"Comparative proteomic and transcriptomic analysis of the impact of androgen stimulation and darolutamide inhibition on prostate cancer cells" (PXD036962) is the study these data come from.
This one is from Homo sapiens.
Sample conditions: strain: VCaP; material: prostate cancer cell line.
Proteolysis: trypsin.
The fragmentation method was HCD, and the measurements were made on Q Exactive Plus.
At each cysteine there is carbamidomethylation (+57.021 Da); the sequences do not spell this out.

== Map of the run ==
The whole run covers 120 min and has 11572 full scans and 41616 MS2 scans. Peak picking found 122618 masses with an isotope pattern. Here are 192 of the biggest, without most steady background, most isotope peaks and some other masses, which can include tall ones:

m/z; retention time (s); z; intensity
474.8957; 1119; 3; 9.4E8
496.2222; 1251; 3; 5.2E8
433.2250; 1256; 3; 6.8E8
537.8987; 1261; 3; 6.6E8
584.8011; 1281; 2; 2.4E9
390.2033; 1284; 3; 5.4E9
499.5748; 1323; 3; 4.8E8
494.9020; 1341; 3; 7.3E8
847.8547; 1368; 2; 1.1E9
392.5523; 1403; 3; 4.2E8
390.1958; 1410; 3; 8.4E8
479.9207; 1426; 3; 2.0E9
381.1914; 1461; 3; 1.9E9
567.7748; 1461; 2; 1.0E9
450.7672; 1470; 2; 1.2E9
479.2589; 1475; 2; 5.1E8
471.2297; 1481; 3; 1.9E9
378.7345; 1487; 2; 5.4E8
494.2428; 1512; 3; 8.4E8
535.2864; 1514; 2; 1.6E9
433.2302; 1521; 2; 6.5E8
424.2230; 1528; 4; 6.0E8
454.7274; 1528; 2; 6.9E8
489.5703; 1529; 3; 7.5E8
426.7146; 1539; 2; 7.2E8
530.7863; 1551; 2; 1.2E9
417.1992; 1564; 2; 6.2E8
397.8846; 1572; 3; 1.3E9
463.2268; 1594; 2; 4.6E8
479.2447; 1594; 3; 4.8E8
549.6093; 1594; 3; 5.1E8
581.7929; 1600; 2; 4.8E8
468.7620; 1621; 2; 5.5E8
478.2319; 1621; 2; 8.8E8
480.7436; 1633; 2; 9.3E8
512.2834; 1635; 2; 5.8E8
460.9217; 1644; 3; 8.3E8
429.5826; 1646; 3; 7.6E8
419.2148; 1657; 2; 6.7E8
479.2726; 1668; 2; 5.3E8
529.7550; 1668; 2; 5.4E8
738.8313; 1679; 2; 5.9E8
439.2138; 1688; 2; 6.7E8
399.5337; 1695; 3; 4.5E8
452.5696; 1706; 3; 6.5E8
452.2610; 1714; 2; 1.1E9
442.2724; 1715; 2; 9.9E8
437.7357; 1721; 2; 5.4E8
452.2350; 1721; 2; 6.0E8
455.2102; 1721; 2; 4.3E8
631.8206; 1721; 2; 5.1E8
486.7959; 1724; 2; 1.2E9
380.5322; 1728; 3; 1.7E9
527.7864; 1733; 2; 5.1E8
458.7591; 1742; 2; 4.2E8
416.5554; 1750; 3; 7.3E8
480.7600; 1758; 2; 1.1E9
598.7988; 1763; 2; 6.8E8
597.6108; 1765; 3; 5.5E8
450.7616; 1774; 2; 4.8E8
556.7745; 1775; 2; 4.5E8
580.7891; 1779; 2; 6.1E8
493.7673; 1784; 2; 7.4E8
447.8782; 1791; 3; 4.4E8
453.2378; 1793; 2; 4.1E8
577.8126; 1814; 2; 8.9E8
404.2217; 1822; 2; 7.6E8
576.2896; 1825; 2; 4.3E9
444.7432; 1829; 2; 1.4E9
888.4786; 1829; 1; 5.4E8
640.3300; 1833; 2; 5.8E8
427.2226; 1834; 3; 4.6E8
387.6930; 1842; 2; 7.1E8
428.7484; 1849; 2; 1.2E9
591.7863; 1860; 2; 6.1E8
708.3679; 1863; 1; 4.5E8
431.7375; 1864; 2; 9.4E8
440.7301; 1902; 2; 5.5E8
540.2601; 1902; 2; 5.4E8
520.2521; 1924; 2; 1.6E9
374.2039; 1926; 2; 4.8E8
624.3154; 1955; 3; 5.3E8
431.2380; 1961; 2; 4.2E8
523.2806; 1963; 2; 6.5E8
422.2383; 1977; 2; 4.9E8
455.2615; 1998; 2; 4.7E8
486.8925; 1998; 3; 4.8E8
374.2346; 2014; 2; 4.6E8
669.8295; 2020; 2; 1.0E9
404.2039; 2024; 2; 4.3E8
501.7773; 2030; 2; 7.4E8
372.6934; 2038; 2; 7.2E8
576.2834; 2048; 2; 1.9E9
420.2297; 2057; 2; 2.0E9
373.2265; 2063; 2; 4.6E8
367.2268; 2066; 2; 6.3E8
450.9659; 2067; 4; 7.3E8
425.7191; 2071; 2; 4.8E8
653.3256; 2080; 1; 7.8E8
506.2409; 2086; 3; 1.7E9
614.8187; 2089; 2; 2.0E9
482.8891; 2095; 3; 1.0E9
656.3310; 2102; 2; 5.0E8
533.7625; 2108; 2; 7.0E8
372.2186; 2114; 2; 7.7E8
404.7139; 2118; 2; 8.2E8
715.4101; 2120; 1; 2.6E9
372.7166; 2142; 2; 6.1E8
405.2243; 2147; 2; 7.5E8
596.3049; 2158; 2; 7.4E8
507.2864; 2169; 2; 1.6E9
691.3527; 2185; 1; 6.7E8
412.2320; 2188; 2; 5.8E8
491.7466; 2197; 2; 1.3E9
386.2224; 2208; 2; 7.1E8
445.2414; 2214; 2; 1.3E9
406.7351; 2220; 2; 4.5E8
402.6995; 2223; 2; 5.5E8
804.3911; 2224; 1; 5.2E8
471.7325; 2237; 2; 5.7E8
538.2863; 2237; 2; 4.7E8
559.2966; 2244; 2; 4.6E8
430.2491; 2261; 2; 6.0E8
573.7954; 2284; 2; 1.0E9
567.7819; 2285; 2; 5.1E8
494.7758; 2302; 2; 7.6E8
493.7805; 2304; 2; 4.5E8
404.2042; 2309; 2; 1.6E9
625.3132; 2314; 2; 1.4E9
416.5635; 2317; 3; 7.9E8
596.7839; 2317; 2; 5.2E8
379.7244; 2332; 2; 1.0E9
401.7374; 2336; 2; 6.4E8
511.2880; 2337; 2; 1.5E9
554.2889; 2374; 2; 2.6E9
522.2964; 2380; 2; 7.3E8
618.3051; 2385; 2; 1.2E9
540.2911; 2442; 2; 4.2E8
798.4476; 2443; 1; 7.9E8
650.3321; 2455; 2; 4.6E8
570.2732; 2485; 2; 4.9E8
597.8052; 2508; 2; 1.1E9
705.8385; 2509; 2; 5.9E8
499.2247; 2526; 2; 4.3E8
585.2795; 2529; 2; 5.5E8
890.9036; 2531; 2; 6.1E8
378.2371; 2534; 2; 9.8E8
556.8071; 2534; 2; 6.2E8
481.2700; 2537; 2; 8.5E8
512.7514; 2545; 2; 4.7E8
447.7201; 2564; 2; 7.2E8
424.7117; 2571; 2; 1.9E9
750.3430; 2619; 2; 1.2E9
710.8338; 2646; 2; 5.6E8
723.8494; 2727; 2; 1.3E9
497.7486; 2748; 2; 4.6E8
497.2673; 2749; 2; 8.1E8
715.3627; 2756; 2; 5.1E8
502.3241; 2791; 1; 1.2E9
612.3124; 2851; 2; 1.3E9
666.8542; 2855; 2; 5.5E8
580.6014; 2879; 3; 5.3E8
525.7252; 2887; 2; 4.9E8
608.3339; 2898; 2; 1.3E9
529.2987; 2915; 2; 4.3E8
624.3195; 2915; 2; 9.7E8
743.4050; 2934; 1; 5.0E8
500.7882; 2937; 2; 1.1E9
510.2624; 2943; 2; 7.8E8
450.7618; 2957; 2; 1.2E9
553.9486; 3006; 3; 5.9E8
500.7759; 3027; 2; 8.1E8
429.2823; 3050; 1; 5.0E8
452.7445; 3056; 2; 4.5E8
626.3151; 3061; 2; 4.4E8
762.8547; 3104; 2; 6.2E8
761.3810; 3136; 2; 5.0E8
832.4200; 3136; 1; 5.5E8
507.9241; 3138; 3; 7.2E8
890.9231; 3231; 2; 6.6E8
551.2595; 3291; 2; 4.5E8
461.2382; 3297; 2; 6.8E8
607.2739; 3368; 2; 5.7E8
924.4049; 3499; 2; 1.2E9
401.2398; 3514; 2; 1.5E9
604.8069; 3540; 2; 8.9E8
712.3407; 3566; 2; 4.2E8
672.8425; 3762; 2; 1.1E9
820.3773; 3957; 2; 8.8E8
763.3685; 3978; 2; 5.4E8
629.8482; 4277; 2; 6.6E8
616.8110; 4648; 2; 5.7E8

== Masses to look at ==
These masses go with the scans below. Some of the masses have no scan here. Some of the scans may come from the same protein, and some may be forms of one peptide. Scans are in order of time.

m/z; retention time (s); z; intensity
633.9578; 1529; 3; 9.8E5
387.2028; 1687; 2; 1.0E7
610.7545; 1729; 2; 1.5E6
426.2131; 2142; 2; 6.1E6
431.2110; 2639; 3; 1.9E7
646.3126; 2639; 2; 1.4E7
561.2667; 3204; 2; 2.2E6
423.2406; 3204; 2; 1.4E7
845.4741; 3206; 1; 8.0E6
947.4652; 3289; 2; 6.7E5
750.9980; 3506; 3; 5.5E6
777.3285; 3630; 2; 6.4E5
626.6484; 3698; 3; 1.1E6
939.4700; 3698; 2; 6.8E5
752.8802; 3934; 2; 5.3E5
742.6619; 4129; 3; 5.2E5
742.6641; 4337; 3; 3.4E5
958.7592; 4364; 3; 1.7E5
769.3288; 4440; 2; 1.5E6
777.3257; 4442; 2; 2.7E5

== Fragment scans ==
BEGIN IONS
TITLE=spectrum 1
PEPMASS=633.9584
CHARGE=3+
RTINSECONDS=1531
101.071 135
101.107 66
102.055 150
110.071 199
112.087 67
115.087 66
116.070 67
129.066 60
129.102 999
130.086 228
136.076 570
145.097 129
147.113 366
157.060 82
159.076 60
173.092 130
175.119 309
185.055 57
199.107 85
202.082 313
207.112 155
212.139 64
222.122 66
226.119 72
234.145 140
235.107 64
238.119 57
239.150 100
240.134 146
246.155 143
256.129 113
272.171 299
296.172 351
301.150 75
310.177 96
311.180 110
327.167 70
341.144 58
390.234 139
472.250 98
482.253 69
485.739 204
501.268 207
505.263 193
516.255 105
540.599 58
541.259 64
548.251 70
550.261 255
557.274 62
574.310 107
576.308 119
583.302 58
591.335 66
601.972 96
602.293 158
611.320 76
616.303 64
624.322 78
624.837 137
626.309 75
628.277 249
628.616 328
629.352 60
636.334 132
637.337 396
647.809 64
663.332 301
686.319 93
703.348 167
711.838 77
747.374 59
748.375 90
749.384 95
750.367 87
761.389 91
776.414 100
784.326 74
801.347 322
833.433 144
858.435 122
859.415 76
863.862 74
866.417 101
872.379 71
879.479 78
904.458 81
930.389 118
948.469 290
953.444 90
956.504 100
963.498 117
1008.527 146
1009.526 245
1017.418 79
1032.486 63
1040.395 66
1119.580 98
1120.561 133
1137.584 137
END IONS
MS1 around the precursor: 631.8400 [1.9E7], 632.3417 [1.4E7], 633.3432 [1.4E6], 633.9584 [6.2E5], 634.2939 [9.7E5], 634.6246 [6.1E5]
Peptide: RQNGTEDESYEYRPR
Match probability: 0.99
Source protein: Protein furry homolog-like (FRYL, O94915)
Fragment ions: imm. Q 101.071 | imm. E 102.055 | imm. R-NH3 112.087 | imm. Y 136.076 | y1+ 175.119 | y2+ 272.171 | y4++ 296.172 | y7++ 485.739 | y8-H2O++ 541.259 | y8++ 550.261 | b5+ 557.274 | y4-NH3+ 574.310 | y4+ 591.335 | precursor-NH3+++ 628.277 | precursor-NH3+++ isotope 628.616 | b6+ 686.319 | y5-NH3+ 703.348 | b7-NH3+ 784.326 | b7+ 801.347 | y14-NH3++ 863.862 | y6-NH3+ 866.417 | y14++ 872.379 | b8+ 930.389 | y7-NH3+ 953.444 | b9+ 1017.418

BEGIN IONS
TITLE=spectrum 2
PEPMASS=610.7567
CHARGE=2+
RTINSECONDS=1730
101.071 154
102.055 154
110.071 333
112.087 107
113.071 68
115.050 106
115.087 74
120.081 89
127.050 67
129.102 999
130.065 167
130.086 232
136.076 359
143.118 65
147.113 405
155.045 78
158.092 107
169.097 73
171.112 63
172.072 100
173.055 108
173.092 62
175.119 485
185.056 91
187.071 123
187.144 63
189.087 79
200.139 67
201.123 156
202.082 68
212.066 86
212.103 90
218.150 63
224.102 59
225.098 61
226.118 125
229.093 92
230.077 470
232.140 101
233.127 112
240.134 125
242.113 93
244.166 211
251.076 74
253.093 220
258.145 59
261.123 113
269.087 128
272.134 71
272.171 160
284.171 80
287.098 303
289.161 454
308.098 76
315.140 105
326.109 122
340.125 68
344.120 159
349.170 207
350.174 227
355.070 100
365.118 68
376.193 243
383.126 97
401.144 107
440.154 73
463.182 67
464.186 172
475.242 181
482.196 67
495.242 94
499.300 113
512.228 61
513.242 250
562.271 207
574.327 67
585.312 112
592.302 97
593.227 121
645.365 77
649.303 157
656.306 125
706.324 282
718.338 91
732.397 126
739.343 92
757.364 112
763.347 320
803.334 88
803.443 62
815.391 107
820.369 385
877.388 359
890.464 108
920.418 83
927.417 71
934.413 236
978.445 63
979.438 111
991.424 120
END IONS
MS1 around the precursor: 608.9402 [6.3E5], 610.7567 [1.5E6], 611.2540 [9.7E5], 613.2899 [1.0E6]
Peptide: (+27.99)-SGGGGGGGGSSWGGR
Match probability: 0.85
Source protein: Heterogeneous nuclear ribonucleoprotein A0 (HNRNPA0, Q13151)
Fragment ions: imm. R-NH3 112.087 | b2-H2O+ 155.045 | y1-NH3+ 158.092 | internal GGG 172.072 | b2+ 173.055 | y1+ 175.119 | a3+ 202.082 | b3-H2O+ 212.066 | internal GGGG 229.093 | b3+ 230.077 | y2+ 232.140 | b4-H2O+ 269.087 | y3-NH3+ 272.134 | b4+ 287.098 | y3+ 289.161 | b5-H2O+ 326.109 | b5+ 344.120 | b6-H2O+ 383.126 | b6+ 401.144 | b7-H2O+ 440.154 | y4+ 475.242 | y5+ 562.271 | y6+ 649.303 | y7+ 706.324 | y8+ 763.347 | y9-NH3+ 803.334 | y9+ 820.369 | y10+ 877.388 | y11+ 934.413 | y12+ 991.424

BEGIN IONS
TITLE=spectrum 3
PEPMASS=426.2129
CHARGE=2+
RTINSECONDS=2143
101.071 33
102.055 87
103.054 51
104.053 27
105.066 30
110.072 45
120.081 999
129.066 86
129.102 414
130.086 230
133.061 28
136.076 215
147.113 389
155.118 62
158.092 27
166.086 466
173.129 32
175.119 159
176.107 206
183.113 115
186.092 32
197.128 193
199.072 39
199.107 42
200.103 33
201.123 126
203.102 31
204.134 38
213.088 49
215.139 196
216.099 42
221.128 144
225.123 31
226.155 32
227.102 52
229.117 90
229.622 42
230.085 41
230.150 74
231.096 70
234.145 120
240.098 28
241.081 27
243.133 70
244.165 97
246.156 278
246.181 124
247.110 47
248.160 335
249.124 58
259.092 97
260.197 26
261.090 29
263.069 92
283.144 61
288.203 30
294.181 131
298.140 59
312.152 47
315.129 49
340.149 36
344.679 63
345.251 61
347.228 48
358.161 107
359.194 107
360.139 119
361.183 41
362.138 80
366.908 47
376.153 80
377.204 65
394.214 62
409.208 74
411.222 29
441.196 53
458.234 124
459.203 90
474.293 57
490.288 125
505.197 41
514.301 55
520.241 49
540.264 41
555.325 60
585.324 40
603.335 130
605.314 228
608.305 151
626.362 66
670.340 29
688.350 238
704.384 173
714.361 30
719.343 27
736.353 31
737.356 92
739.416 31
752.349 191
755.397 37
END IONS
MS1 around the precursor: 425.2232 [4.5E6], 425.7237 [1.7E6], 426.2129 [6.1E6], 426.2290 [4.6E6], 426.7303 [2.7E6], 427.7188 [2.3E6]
Peptide: VM(+15.99)DLETK
Match probability: 0.99
Source protein: NHL repeat-containing protein 2 (NHLRC2, Q8NBF2)
Fragment ions: imm. E 102.055 | imm. M 104.053 | y1-H2O+ 129.102 | y1-NH3+ 130.086 | y1+ 147.113 | b2-CH4SO+ 183.113 | y2-H2O+ 230.150 | b2+ 247.110 | y2+ 248.160 | b3-CH4SO+ 298.140 | y3-H2O+ 359.194 | b3+ 362.138 | y3+ 377.204 | precursor-CH4SO++ 394.214 | b4-CH4SO+ 411.222 | y4+ 490.288 | b5-CH4SO+ 540.264 | y5+ 605.314 | y6-CH4SO+ 688.350 | y6+ 752.349
Likely also present: FTEEVVK/2 at m/z 426.23, with y2+ 246.181 | b2+ 249.124 | y3+ 345.251 | y4+ 474.293 | y5+ 603.335 | y6+ 704.384

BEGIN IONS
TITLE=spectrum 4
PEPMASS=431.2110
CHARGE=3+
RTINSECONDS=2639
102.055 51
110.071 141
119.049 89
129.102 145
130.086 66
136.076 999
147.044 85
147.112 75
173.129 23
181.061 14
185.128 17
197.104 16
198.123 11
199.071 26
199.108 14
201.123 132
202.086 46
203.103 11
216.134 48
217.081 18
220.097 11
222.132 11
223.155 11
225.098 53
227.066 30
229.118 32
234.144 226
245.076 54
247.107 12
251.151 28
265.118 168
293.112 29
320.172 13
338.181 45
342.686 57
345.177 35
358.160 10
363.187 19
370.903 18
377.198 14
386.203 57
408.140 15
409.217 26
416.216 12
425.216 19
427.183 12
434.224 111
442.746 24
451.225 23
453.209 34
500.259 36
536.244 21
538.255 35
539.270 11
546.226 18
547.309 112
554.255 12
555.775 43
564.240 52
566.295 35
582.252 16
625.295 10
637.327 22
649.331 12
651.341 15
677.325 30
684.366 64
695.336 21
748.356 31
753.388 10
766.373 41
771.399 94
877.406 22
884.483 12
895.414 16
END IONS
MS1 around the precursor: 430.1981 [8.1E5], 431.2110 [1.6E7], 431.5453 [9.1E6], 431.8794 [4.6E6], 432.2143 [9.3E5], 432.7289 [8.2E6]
Peptide: YEDLSHLAESK
Match probability: 0.99
Source protein: Utrophin (UTRN, P46939)
Fragment ions: imm. E 102.055 | imm. H 110.071 | y1-H2O+ 129.102 | y1-NH3+ 130.086 | imm. Y 136.076 | y1+ 147.112 | internal LS-CO 173.129 | internal LA 185.128 | internal SH-CO 197.104 | internal ES-H2O 199.071 | internal LS 201.123 | y2-H2O+ 216.134 | internal ES 217.081 | internal HL-CO 223.155 | internal SH 225.098 | internal ED-H2O 227.066 | internal DL 229.118 | y2+ 234.144 | internal ED 245.076 | internal HL 251.151 | a2+ 265.118 | b2+ 293.112 | internal LSH-H2O 320.172 | internal LSH 338.181 | y6++ 342.686 | y3-H2O+ 345.177 | internal EDL 358.160 | y3+ 363.187 | y7-H2O++ 377.198 | y7++ 386.203 | b3+ 408.140 | internal SHLA 409.217 | y4-H2O+ 416.216 | y4+ 434.224 | y8++ 442.746 | internal DLSH 453.209 | y9++ 500.259 | y5+ 547.309 | y10-H2O++ 555.775 | y6+ 684.366 | y7-H2O+ 753.388 | y7+ 771.399 | y8+ 884.483

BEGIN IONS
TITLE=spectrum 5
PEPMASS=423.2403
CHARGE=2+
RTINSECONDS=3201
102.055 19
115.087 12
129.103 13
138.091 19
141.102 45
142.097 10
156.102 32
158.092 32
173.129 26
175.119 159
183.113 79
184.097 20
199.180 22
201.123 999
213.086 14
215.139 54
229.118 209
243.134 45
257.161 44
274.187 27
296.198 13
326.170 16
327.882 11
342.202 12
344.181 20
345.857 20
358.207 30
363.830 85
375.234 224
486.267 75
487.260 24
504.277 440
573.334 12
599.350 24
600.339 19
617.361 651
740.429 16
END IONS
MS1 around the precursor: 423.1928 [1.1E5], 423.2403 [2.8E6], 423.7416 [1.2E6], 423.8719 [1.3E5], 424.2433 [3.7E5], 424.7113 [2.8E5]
Peptide: DLLETVR
Match probability: 0.99
Source protein: Utrophin (UTRN, P46939)
Fragment ions: imm. E 102.055 | y1-NH3+ 158.092 | y1+ 175.119 | a2+ 201.123 | internal LE-CO 215.139 | b2+ 229.118 | internal LE 243.134 | y2-NH3+ 257.161 | y2+ 274.187 | internal LET-H2O 326.170 | b3+ 342.202 | internal LET 344.181 | y3-NH3+ 358.207 | y3+ 375.234 | y4-H2O+ 486.267 | y4+ 504.277 | y5-H2O+ 599.350 | y5-NH3+ 600.339 | y5+ 617.361

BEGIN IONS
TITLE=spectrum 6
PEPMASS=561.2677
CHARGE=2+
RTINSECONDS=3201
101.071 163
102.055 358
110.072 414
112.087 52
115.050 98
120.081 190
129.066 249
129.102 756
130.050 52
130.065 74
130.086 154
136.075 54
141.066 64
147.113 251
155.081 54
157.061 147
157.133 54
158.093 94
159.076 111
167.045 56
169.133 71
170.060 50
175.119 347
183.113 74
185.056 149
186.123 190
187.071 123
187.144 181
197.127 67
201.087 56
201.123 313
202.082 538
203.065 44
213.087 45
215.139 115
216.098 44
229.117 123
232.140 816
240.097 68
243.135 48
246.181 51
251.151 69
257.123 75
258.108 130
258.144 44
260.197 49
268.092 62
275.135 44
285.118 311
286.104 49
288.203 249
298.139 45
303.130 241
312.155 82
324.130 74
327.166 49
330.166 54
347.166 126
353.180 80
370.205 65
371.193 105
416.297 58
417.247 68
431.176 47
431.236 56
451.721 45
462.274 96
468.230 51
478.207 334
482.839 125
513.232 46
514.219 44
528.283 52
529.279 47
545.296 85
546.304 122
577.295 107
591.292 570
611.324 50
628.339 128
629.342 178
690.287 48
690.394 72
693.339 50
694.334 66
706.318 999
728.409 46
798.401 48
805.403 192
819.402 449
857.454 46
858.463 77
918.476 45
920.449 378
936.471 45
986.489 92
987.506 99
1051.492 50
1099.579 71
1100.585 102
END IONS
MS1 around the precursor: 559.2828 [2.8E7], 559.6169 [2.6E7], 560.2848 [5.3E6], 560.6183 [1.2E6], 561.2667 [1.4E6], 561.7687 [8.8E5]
Peptide: SNTLDIMDGR
Match probability: 0.99
Source protein: Protein furry homolog-like (FRYL, O94915)
Fragment ions: imm. R-NH3 112.087 | y1-NH3+ 158.093 | y1+ 175.119 | b2-NH3+ 185.056 | b2+ 202.082 | y2+ 232.140 | a3+ 275.135 | b3-H2O+ 285.118 | b3-NH3+ 286.104 | b3+ 303.130 | internal TLD-H2O 312.155 | internal TLD 330.166 | y3+ 347.166 | y8-H2O++ 451.721 | y4+ 478.207 | b5-H2O+ 513.232 | b5-NH3+ 514.219 | y5+ 591.292 | y6+ 706.318 | y7+ 819.402 | y8+ 920.449

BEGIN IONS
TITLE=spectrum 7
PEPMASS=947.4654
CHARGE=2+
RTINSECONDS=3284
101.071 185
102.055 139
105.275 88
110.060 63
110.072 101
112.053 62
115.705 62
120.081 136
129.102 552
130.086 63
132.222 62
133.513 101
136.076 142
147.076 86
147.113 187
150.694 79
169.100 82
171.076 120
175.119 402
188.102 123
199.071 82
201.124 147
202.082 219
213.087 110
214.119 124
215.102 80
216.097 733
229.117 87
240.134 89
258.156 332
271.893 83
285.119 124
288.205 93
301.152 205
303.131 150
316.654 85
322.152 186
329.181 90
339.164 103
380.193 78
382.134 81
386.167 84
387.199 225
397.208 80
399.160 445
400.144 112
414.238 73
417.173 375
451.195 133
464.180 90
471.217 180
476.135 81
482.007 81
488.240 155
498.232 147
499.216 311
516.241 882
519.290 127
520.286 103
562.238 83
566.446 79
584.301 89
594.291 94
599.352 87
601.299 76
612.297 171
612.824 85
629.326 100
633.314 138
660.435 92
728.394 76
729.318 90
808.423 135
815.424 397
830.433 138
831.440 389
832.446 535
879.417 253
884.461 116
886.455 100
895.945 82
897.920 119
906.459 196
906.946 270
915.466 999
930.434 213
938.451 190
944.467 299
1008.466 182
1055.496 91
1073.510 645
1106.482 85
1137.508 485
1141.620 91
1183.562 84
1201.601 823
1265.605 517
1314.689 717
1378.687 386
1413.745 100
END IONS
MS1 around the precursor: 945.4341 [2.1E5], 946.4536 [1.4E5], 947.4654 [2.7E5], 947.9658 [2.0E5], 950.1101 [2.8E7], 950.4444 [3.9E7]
Peptide: NTSNVIKEESELVEM(+15.99)R
Match probability: 0.99
Source protein: Fucose-1-phosphate guanylyltransferase (FPGT, O14772)
Fragment ions: imm. E 102.055 | y1+ 175.119 | a2+ 188.102 | b2-NH3+ 199.071 | b2+ 216.097 | y2-CH4SO+ 258.156 | b3-H2O+ 285.119 | internal SNV 301.152 | b3+ 303.131 | y2+ 322.152 | y3-CH4SO+ 387.199 | b4-H2O+ 399.160 | b4-NH3+ 400.144 | b4+ 417.173 | y3+ 451.195 | b5-H2O+ 498.232 | b5-NH3+ 499.216 | b5+ 516.241 | y5-CH4SO+ 599.352 | b6-NH3+ 612.297 | b6+ 629.326 | y10++ 633.314 | y6-CH4SO+ 728.394 | y7-CH4SO+ 815.424 | y7+ 879.417 | b8+ 886.455 | precursor-CH4SO++ 915.466 | precursor-H2O++ 938.451 | y8-CH4SO+ 944.467 | y8+ 1008.466 | y9-CH4SO+ 1073.510 | y9+ 1137.508 | y10-CH4SO+ 1201.601 | y10+ 1265.605 | y11-CH4SO+ 1314.689 | y11+ 1378.687

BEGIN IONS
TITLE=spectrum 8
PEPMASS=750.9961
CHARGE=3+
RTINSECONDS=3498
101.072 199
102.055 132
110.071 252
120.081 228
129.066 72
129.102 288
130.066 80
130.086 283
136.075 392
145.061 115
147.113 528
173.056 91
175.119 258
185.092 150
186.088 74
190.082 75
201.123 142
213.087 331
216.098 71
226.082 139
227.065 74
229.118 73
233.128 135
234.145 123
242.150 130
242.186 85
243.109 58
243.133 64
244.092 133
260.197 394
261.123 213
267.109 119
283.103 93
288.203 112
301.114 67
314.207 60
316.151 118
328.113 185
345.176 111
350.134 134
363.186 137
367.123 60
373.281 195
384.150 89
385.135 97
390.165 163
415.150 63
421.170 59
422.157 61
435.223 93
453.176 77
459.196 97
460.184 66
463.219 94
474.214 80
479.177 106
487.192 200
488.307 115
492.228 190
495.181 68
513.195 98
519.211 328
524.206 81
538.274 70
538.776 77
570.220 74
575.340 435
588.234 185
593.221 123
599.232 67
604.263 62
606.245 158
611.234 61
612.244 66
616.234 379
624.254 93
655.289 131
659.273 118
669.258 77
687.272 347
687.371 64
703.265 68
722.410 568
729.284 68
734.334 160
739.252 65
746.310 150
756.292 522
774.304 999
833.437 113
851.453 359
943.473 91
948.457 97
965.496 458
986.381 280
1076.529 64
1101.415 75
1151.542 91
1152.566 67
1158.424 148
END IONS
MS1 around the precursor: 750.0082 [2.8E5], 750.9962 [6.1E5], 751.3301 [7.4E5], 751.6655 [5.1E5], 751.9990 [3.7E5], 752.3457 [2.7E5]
Peptide: YGEHEASPDN(+0.98)GQNEFSDIIK
Match probability: 0.98
Source protein: Utrophin (UTRN, P46939)
Fragment ions: imm. Q 101.072 | imm. E 102.055 | imm. H 110.071 | imm. F 120.081 | y1-H2O+ 129.102 | y1-NH3+ 130.086 | imm. Y 136.075 | internal N(+0.98)G-CO 145.061 | y1+ 147.113 | internal N(+0.98)G 173.056 | internal SP 185.092 | internal GQ 186.088 | internal DI-CO 201.123 | internal PD 213.087 | internal NE-CO 216.098 | internal NE-H2O 226.082 | internal DI 229.118 | y2-H2O+ 242.186 | internal QN 243.109 | internal NE 244.092 | y2+ 260.197 | internal EH 267.109 | internal N(+0.98)GQ 301.114 | internal SDI 316.151 | internal PDN(+0.98) 328.113 | b3+ 350.134 | y3+ 373.281 | internal PDN(+0.98)G 385.135 | internal GEHE 453.176 | a4+ 459.196 | internal FSDI 463.219 | internal EFSD 479.177 | b4+ 487.192 | y4+ 488.307 | internal PDN(+0.98)GQ 513.195 | y9-H2O++ 538.274 | y9-H2O++ isotope 538.776 | y5+ 575.340 | b5+ 616.234 | a6+ 659.273 | b6-H2O+ 669.258 | b6+ 687.272 | y6+ 722.410 | a7+ 746.310 | b7-H2O+ 756.292 | b7+ 774.304 | y7-H2O+ 833.437 | y7+ 851.453 | y8-NH3+ 948.457 | y8+ 965.496 | b9+ 986.381 | y9-NH3+ 1076.529 | b10+ 1101.415 | b11+ 1158.424

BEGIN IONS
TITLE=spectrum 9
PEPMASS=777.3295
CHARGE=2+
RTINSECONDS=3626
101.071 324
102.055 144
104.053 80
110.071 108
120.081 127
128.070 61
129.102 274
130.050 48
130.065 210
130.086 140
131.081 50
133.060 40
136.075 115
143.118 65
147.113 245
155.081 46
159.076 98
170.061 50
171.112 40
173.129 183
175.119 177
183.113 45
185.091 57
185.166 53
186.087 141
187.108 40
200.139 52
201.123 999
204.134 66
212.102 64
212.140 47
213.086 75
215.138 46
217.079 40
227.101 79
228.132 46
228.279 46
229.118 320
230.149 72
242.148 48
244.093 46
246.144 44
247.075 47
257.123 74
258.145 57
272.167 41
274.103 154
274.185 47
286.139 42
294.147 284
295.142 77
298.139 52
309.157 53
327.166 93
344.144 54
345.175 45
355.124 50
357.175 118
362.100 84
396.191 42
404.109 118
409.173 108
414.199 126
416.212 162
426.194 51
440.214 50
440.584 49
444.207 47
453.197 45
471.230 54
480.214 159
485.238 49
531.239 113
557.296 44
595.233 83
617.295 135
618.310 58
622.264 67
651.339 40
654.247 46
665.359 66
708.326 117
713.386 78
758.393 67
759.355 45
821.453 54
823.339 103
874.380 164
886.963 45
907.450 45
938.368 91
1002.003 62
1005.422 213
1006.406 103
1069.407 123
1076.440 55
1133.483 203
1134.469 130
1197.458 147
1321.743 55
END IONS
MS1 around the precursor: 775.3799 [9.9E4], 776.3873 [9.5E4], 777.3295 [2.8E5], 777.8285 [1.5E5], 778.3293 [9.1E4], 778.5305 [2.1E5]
Peptide: DLQGAMDDLDADM(+15.99)K
Match probability: 0.99
Source protein: Utrophin (UTRN, P46939)
Fragment ions: imm. Q 101.071 | imm. M 104.053 | y1-H2O+ 129.102 | y1-NH3+ 130.086 | y1+ 147.113 | a2+ 201.123 | b2+ 229.118 | y2-CH4SO+ 230.149 | internal QGA 257.123 | y2+ 294.147 | internal DDL 344.144 | y3-CH4SO+ 345.175 | b3+ 357.175 | internal MDD 362.100 | b4-H2O+ 396.191 | y3+ 409.173 | b4+ 414.199 | y4-CH4SO+ 416.212 | y4+ 480.214 | b5+ 485.238 | y5-CH4SO+ 531.239 | y5+ 595.233 | y6+ 708.326 | y7+ 823.339 | y8-CH4SO+ 874.380 | y8+ 938.368 | y9-CH4SO+ 1005.422 | y9+ 1069.407 | y11+ 1197.458

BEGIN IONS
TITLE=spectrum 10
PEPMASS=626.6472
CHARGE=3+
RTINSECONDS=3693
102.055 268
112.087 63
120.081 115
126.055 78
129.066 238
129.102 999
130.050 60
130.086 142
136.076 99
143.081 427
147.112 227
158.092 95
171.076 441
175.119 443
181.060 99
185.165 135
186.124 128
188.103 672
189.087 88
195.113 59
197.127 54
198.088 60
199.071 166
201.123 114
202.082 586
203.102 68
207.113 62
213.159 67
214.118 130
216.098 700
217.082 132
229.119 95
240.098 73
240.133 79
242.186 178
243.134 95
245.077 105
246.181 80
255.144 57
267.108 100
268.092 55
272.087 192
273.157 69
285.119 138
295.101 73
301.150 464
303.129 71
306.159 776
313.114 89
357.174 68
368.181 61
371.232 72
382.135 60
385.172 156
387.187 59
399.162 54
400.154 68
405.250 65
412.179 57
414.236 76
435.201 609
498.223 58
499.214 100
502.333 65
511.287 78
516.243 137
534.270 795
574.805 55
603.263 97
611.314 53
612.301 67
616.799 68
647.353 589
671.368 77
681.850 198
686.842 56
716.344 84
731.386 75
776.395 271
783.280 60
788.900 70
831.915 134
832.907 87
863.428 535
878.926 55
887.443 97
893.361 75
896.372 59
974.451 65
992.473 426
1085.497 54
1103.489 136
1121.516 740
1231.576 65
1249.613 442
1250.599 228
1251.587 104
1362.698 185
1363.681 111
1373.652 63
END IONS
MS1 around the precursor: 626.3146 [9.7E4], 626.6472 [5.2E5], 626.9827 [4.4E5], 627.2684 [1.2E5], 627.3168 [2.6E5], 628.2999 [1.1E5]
Against scan 7, this peptide measures about 16.00 Da lighter. Recurring here: that scan's b2+, b3+, b5+ and y1+. Shifted by that mass: that scan's y2+ to 306.159, y3+ to 435.201, y7+ to 863.428, y8+ to 992.473, y9+ to 1121.516.
Peptide: NTSNVIKEESELVEMR
Match probability: 0.99
Source protein: Fucose-1-phosphate guanylyltransferase (FPGT, O14772)
Fragment ions: imm. E 102.055 | imm. R-NH3 112.087 | y1-NH3+ 158.092 | internal TS-H2O 171.076 | y1+ 175.119 | internal VI-CO 185.165 | internal NV-CO 186.124 | a2+ 188.103 | internal TS 189.087 | b2-H2O+ 198.088 | b2-NH3+ 199.071 | internal VE-CO 201.123 | internal SN 202.082 | internal VI 213.159 | internal NV 214.118 | b2+ 216.098 | internal ES 217.082 | internal VE 229.119 | internal IK 242.186 | internal EL 243.134 | b3-H2O+ 285.119 | internal SNV 301.150 | b3+ 303.129 | y2+ 306.159 | internal IKE 371.232 | internal KEE 387.187 | b4-H2O+ 399.162 | internal SNVI 414.236 | y3+ 435.201 | b5-H2O+ 498.223 | b5-NH3+ 499.214 | b5+ 516.243 | y4+ 534.270 | b6-H2O+ 611.314 | b6-NH3+ 612.301 | y10-NH3++ 616.799 | y5+ 647.353 | y11++ 681.850 | y12++ 731.386 | y6+ 776.395 | y14++ 831.915 | y7+ 863.428 | y8-H2O+ 974.451 | y8+ 992.473 | b10-NH3+ 1085.497 | y9-H2O+ 1103.489 | y9+ 1121.516 | b11+ 1231.576 | y10+ 1249.613 | y11+ 1362.698

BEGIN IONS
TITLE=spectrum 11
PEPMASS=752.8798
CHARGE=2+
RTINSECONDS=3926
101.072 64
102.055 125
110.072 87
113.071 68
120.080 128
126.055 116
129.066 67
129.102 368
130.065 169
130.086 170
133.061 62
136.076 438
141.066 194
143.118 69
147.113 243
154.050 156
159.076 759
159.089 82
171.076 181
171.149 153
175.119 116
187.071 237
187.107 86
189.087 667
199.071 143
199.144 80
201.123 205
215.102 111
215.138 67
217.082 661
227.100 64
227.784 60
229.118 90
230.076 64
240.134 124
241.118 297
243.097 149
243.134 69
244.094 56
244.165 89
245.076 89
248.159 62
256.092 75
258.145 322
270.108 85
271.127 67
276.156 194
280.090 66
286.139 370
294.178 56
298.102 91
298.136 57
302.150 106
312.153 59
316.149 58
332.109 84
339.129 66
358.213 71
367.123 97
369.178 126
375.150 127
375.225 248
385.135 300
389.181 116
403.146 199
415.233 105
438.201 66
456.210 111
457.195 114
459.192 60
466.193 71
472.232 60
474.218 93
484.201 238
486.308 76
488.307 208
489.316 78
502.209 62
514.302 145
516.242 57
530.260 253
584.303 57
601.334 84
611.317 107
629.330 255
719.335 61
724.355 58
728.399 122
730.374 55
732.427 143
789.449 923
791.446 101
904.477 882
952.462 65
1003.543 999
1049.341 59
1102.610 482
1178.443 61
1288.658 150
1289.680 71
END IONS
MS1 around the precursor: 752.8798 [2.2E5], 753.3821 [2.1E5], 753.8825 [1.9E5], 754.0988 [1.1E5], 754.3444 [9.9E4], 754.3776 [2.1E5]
Peptide: SEN(+0.98)AVVDGPFLVEK
Match probability: 0.99
Source protein: NHL repeat-containing protein 2 (NHLRC2, Q8NBF2)
Fragment ions: imm. E 102.055 | imm. F 120.080 | y1-H2O+ 129.102 | y1-NH3+ 130.086 | y1+ 147.113 | internal N(+0.98)A-CO 159.076 | internal VV-CO 171.149 | internal N(+0.98)A 187.071 | internal VD-CO 187.107 | a2+ 189.087 | b2-H2O+ 199.071 | internal VV 199.144 | internal VE-CO 201.123 | internal VD 215.102 | b2+ 217.082 | internal VE 229.118 | internal EN(+0.98) 245.076 | y2-H2O+ 258.145 | internal DGP 270.108 | y2+ 276.156 | internal N(+0.98)AV 286.139 | internal GPF 302.150 | b3+ 332.109 | internal PFL 358.213 | internal VDGP 369.178 | a4+ 375.150 | y3+ 375.225 | b4-H2O+ 385.135 | b4+ 403.146 | internal GPFL 415.233 | a5+ 474.218 | b5-H2O+ 484.201 | y4+ 488.307 | b5+ 502.209 | y6+ 732.427 | y7+ 789.449 | y8+ 904.477 | y9+ 1003.543 | y10+ 1102.610

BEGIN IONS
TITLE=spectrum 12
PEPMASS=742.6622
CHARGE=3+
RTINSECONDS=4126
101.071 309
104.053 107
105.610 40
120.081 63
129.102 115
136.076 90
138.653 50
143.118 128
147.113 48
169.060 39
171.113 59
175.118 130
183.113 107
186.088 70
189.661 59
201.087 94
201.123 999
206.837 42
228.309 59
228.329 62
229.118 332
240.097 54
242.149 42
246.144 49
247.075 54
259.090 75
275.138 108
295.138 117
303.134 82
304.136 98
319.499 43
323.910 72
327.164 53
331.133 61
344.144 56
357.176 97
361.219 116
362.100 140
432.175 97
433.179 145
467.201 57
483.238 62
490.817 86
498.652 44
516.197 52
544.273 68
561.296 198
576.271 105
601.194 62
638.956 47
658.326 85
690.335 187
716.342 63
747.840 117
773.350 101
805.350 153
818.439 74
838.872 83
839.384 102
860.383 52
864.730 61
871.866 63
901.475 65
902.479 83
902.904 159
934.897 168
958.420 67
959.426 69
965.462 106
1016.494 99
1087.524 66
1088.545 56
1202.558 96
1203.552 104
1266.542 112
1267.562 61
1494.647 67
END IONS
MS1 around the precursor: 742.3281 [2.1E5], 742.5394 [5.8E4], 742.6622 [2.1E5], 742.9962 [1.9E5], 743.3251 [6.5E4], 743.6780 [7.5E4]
Peptide: DLQGAMDDLDADM(+15.99)KEAESVR at M+1
Match probability: 0.99
Source protein: Utrophin (UTRN, P46939)
Fragment ions: imm. Q 101.071 | imm. M 104.053 | y1+ 175.118 | internal QG 186.088 | internal EA 201.087 | a2+ 201.123 | b2+ 229.118 | internal LQ 242.149 | internal MD 247.075 | internal DDL 344.144 | b3+ 357.176 | y3+ 361.219 | internal MDD 362.100 | y8++ 483.238 | y5-NH3+ 544.273 | y5+ 561.296 | y10++ 576.271 | y6+ 690.335 | y13++ 747.840 | y14-CH4SO++ 773.350 | y14++ 805.350 | y7+ 818.439 | y8-CH4SO+ 901.475 | y8-CH4SO+ isotope 902.479 | y17-CH4SO++ 902.904 | y17++ 934.897 | b9+ 959.426 | y8+ 965.462 | y9-CH4SO+ 1016.494 | y11-CH4SO+ 1202.558 | y11-CH4SO+ isotope 1203.552 | y11+ 1266.542 | y13+ 1494.647

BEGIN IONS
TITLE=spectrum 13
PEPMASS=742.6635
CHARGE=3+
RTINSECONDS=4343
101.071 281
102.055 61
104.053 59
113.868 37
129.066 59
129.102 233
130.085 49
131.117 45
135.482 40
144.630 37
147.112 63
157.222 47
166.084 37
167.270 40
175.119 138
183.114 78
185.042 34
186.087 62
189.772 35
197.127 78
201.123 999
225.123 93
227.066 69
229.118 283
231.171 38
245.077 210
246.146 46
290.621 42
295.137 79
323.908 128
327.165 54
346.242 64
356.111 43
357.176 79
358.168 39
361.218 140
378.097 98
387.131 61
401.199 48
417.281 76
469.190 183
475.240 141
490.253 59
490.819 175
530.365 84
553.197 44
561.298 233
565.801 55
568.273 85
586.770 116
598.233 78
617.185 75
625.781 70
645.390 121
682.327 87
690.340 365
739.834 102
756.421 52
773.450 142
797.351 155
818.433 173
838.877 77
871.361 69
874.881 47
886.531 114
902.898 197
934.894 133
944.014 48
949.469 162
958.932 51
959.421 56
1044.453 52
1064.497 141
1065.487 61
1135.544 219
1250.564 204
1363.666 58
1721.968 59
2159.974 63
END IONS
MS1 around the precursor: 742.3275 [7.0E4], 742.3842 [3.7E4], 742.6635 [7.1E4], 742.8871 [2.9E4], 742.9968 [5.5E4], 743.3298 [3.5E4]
Peptide: DLQGAM(+15.99)DDLDADMKEAESVR at M+1
Match probability: 0.99
Source protein: Utrophin (UTRN, P46939)
Fragment ions: imm. Q 101.071 | imm. E 102.055 | imm. M 104.053 | internal GA 129.066 | y1+ 175.119 | internal QG 186.087 | a2+ 201.123 | b2+ 229.118 | b3+ 357.176 | y3+ 361.218 | internal M(+15.99)DD 378.097 | y8++ 475.240 | y5+ 561.298 | y10++ 568.273 | y11++ 625.781 | y12++ 682.327 | y6+ 690.340 | y13++ 739.834 | y14++ 797.351 | y7+ 818.433 | y17-CH4SO++ 902.898 | y17++ 934.894 | y8+ 949.469 | y9+ 1064.497 | y10+ 1135.544 | y11+ 1250.564

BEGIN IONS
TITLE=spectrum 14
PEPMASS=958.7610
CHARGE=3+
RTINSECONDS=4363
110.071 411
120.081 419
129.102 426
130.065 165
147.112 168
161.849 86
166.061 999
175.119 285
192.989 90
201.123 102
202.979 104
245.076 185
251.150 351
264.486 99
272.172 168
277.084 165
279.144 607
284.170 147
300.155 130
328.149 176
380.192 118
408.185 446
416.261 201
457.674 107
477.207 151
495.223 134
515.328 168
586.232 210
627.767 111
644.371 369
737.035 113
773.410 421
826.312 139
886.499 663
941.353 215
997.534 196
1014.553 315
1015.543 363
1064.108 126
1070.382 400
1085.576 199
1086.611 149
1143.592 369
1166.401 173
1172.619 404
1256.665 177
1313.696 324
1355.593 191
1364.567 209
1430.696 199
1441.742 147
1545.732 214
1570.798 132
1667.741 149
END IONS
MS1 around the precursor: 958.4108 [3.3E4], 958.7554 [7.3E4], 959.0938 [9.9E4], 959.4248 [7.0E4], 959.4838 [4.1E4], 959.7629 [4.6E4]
Peptide: (+27.99)-HLESSDEDEKMDEESAQIEEVLQR
Match probability: 0.90
Source protein: Utrophin (UTRN, P46939)
Fragment ions: imm. H 110.071 | b1+ 166.061 | y1+ 175.119 | internal DE 245.076 | a2+ 251.150 | b2+ 279.144 | a3+ 380.192 | b3+ 408.185 | y3+ 416.261 | b4-H2O+ 477.207 | b4+ 495.223 | y4+ 515.328 | y5+ 644.371 | y6+ 773.410 | b7+ 826.312 | y7+ 886.499 | b8+ 941.353 | y8-NH3+ 997.534 | y8+ 1014.553 | b9+ 1070.382 | y9+ 1085.576 | y10+ 1172.619 | y12+ 1430.696 | y13+ 1545.732

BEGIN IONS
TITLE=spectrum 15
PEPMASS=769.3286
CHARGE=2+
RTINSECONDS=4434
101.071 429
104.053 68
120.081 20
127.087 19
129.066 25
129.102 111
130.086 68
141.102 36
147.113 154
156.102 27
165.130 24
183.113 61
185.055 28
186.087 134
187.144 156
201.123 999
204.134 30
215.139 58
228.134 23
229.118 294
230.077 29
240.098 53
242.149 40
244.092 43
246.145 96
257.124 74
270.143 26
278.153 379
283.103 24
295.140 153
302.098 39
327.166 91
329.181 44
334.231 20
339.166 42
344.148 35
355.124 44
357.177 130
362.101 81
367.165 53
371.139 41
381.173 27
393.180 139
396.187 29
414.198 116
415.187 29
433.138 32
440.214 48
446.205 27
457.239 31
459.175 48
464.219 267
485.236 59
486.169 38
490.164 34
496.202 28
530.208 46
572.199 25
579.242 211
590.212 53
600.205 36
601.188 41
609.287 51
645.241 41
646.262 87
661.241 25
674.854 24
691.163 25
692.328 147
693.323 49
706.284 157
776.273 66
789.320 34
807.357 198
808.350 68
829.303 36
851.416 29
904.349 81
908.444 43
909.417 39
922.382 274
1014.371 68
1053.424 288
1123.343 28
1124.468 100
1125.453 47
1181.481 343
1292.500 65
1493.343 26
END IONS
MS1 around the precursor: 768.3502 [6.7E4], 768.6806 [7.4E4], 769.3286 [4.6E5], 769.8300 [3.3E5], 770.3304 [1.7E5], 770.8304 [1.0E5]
Against scan 9, the neutral mass is about 16.00 Da lighter. Shared peaks include scan 9's b2+, b3+, b4+, b5+ and y1+. Shifted by that mass: scan 9's y2+ to 278.153, y3+ to 393.180, y4+ to 464.219, y5+ to 579.242, y6+ to 692.328.
Peptide: DLQGAMDDLDADMK
Match probability: 0.99
Source protein: Utrophin (UTRN, P46939)
Fragment ions: imm. Q 101.071 | imm. M 104.053 | internal GA 129.066 | y1-H2O+ 129.102 | y1-NH3+ 130.086 | y1+ 147.113 | internal QG 186.087 | a2+ 201.123 | b2+ 229.118 | internal LQ 242.149 | internal QGA 257.124 | y2+ 278.153 | internal DAD 302.098 | a3+ 329.181 | b3-H2O+ 339.166 | internal DDL 344.148 | b3+ 357.177 | internal MDD 362.101 | y3+ 393.180 | b4-H2O+ 396.187 | b4+ 414.198 | internal AMDD 433.138 | y4-H2O+ 446.205 | a5+ 457.239 | internal DDLD 459.175 | y4+ 464.219 | b5+ 485.236 | y5+ 579.242 | y12-H2O++ 646.262 | y6+ 692.328 | y7+ 807.357 | b8-NH3+ 829.303 | y8+ 922.382 | y9+ 1053.424 | y10+ 1124.468 | y11+ 1181.481

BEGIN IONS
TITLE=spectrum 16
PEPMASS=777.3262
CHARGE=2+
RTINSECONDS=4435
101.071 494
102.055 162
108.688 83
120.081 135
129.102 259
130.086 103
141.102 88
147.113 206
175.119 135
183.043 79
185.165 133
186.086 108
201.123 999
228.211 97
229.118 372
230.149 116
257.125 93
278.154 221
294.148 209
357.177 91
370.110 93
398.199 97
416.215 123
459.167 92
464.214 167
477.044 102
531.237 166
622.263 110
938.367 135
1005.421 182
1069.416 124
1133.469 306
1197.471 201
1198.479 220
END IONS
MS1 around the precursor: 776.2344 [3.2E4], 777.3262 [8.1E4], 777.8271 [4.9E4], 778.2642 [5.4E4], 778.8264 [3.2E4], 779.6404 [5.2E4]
Same precursor as scan 9, but 13 min later. A modification may sit on another residue here, which would move the fragments between the two sites. The peaks in common include that scan's b2+, b3+, y1+, y9+ and y11+.
Peptide: DLQGAM(+15.99)DDLDADMK
Match probability: 0.75
Also possible: DLQGAMDDLDADM(+15.99)K 0.15
Source protein: Utrophin (UTRN, P46939)
Fragment ions for the leading candidate: imm. Q 101.071 | y1-H2O+ 129.102 | y1-NH3+ 130.086 | y1+ 147.113 | a2+ 201.123 | b2+ 229.118 | internal QGA 257.125 | y2+ 278.154 | b3+ 357.177 | y4+ 464.214 | y9-CH4SO+ 1005.421 | y9+ 1069.416 | y11-CH4SO+ 1133.469 | y11+ 1197.471 | y11+ isotope 1198.479

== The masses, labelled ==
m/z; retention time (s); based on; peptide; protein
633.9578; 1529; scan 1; RQNGTEDESYEYRPR; FRYL
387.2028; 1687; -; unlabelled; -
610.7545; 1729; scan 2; (+27.99)-SGGGGGGGGSSWGGR; HNRNPA0
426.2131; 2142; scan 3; VM(+15.99)DLETK; NHLRC2
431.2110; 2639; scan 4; YEDLSHLAESK; UTRN
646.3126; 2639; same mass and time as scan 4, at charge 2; YEDLSHLAESK; UTRN
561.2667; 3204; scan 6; SNTLDIMDGR; FRYL
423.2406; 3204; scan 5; DLLETVR; UTRN
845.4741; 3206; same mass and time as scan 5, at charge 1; DLLETVR; UTRN
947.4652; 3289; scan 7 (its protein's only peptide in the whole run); NTSNVIKEESELVEM(+15.99)R; FPGT (rests on one peptide)
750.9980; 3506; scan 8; YGEHEASPDN(+0.98)GQNEFSDIIK; UTRN
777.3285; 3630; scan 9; DLQGAMDDLDADM(+15.99)K; UTRN
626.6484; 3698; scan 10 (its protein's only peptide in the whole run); NTSNVIKEESELVEMR; FPGT (rests on one peptide)
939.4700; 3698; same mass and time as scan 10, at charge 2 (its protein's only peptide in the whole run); NTSNVIKEESELVEMR; FPGT (rests on one peptide)
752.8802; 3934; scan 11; SEN(+0.98)AVVDGPFLVEK; NHLRC2
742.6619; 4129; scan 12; DLQGAMDDLDADM(+15.99)KEAESVR at M+1; UTRN
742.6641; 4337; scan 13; DLQGAM(+15.99)DDLDADMKEAESVR at M+1; UTRN
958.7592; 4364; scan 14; (+27.99)-HLESSDEDEKMDEESAQIEEVLQR; UTRN
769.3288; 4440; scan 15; DLQGAMDDLDADMK; UTRN
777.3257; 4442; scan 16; DLQGAM(+15.99)DDLDADMK (site uncertain); UTRN

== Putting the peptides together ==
- Scans 1 and 6: 2 peptides of Protein furry homolog-like (FRYL, O94915). These scans cover residues 84-98 and 1957-1966 of its 3013 residues.
- Scans 3 and 11: 2 peptides of NHL repeat-containing protein 2 (NHLRC2, Q8NBF2). These scans cover residues 558-564 and 574-587 of its 726 residues.
- Scans 4, 5, 8, 9, 12, 13, 14, 15 and 16: 6 peptides of Utrophin (UTRN, P46939). These scans cover residues 4-23, 651-657, 1318-1328, 1792-1815 and 2695-2714 of its 3433 residues.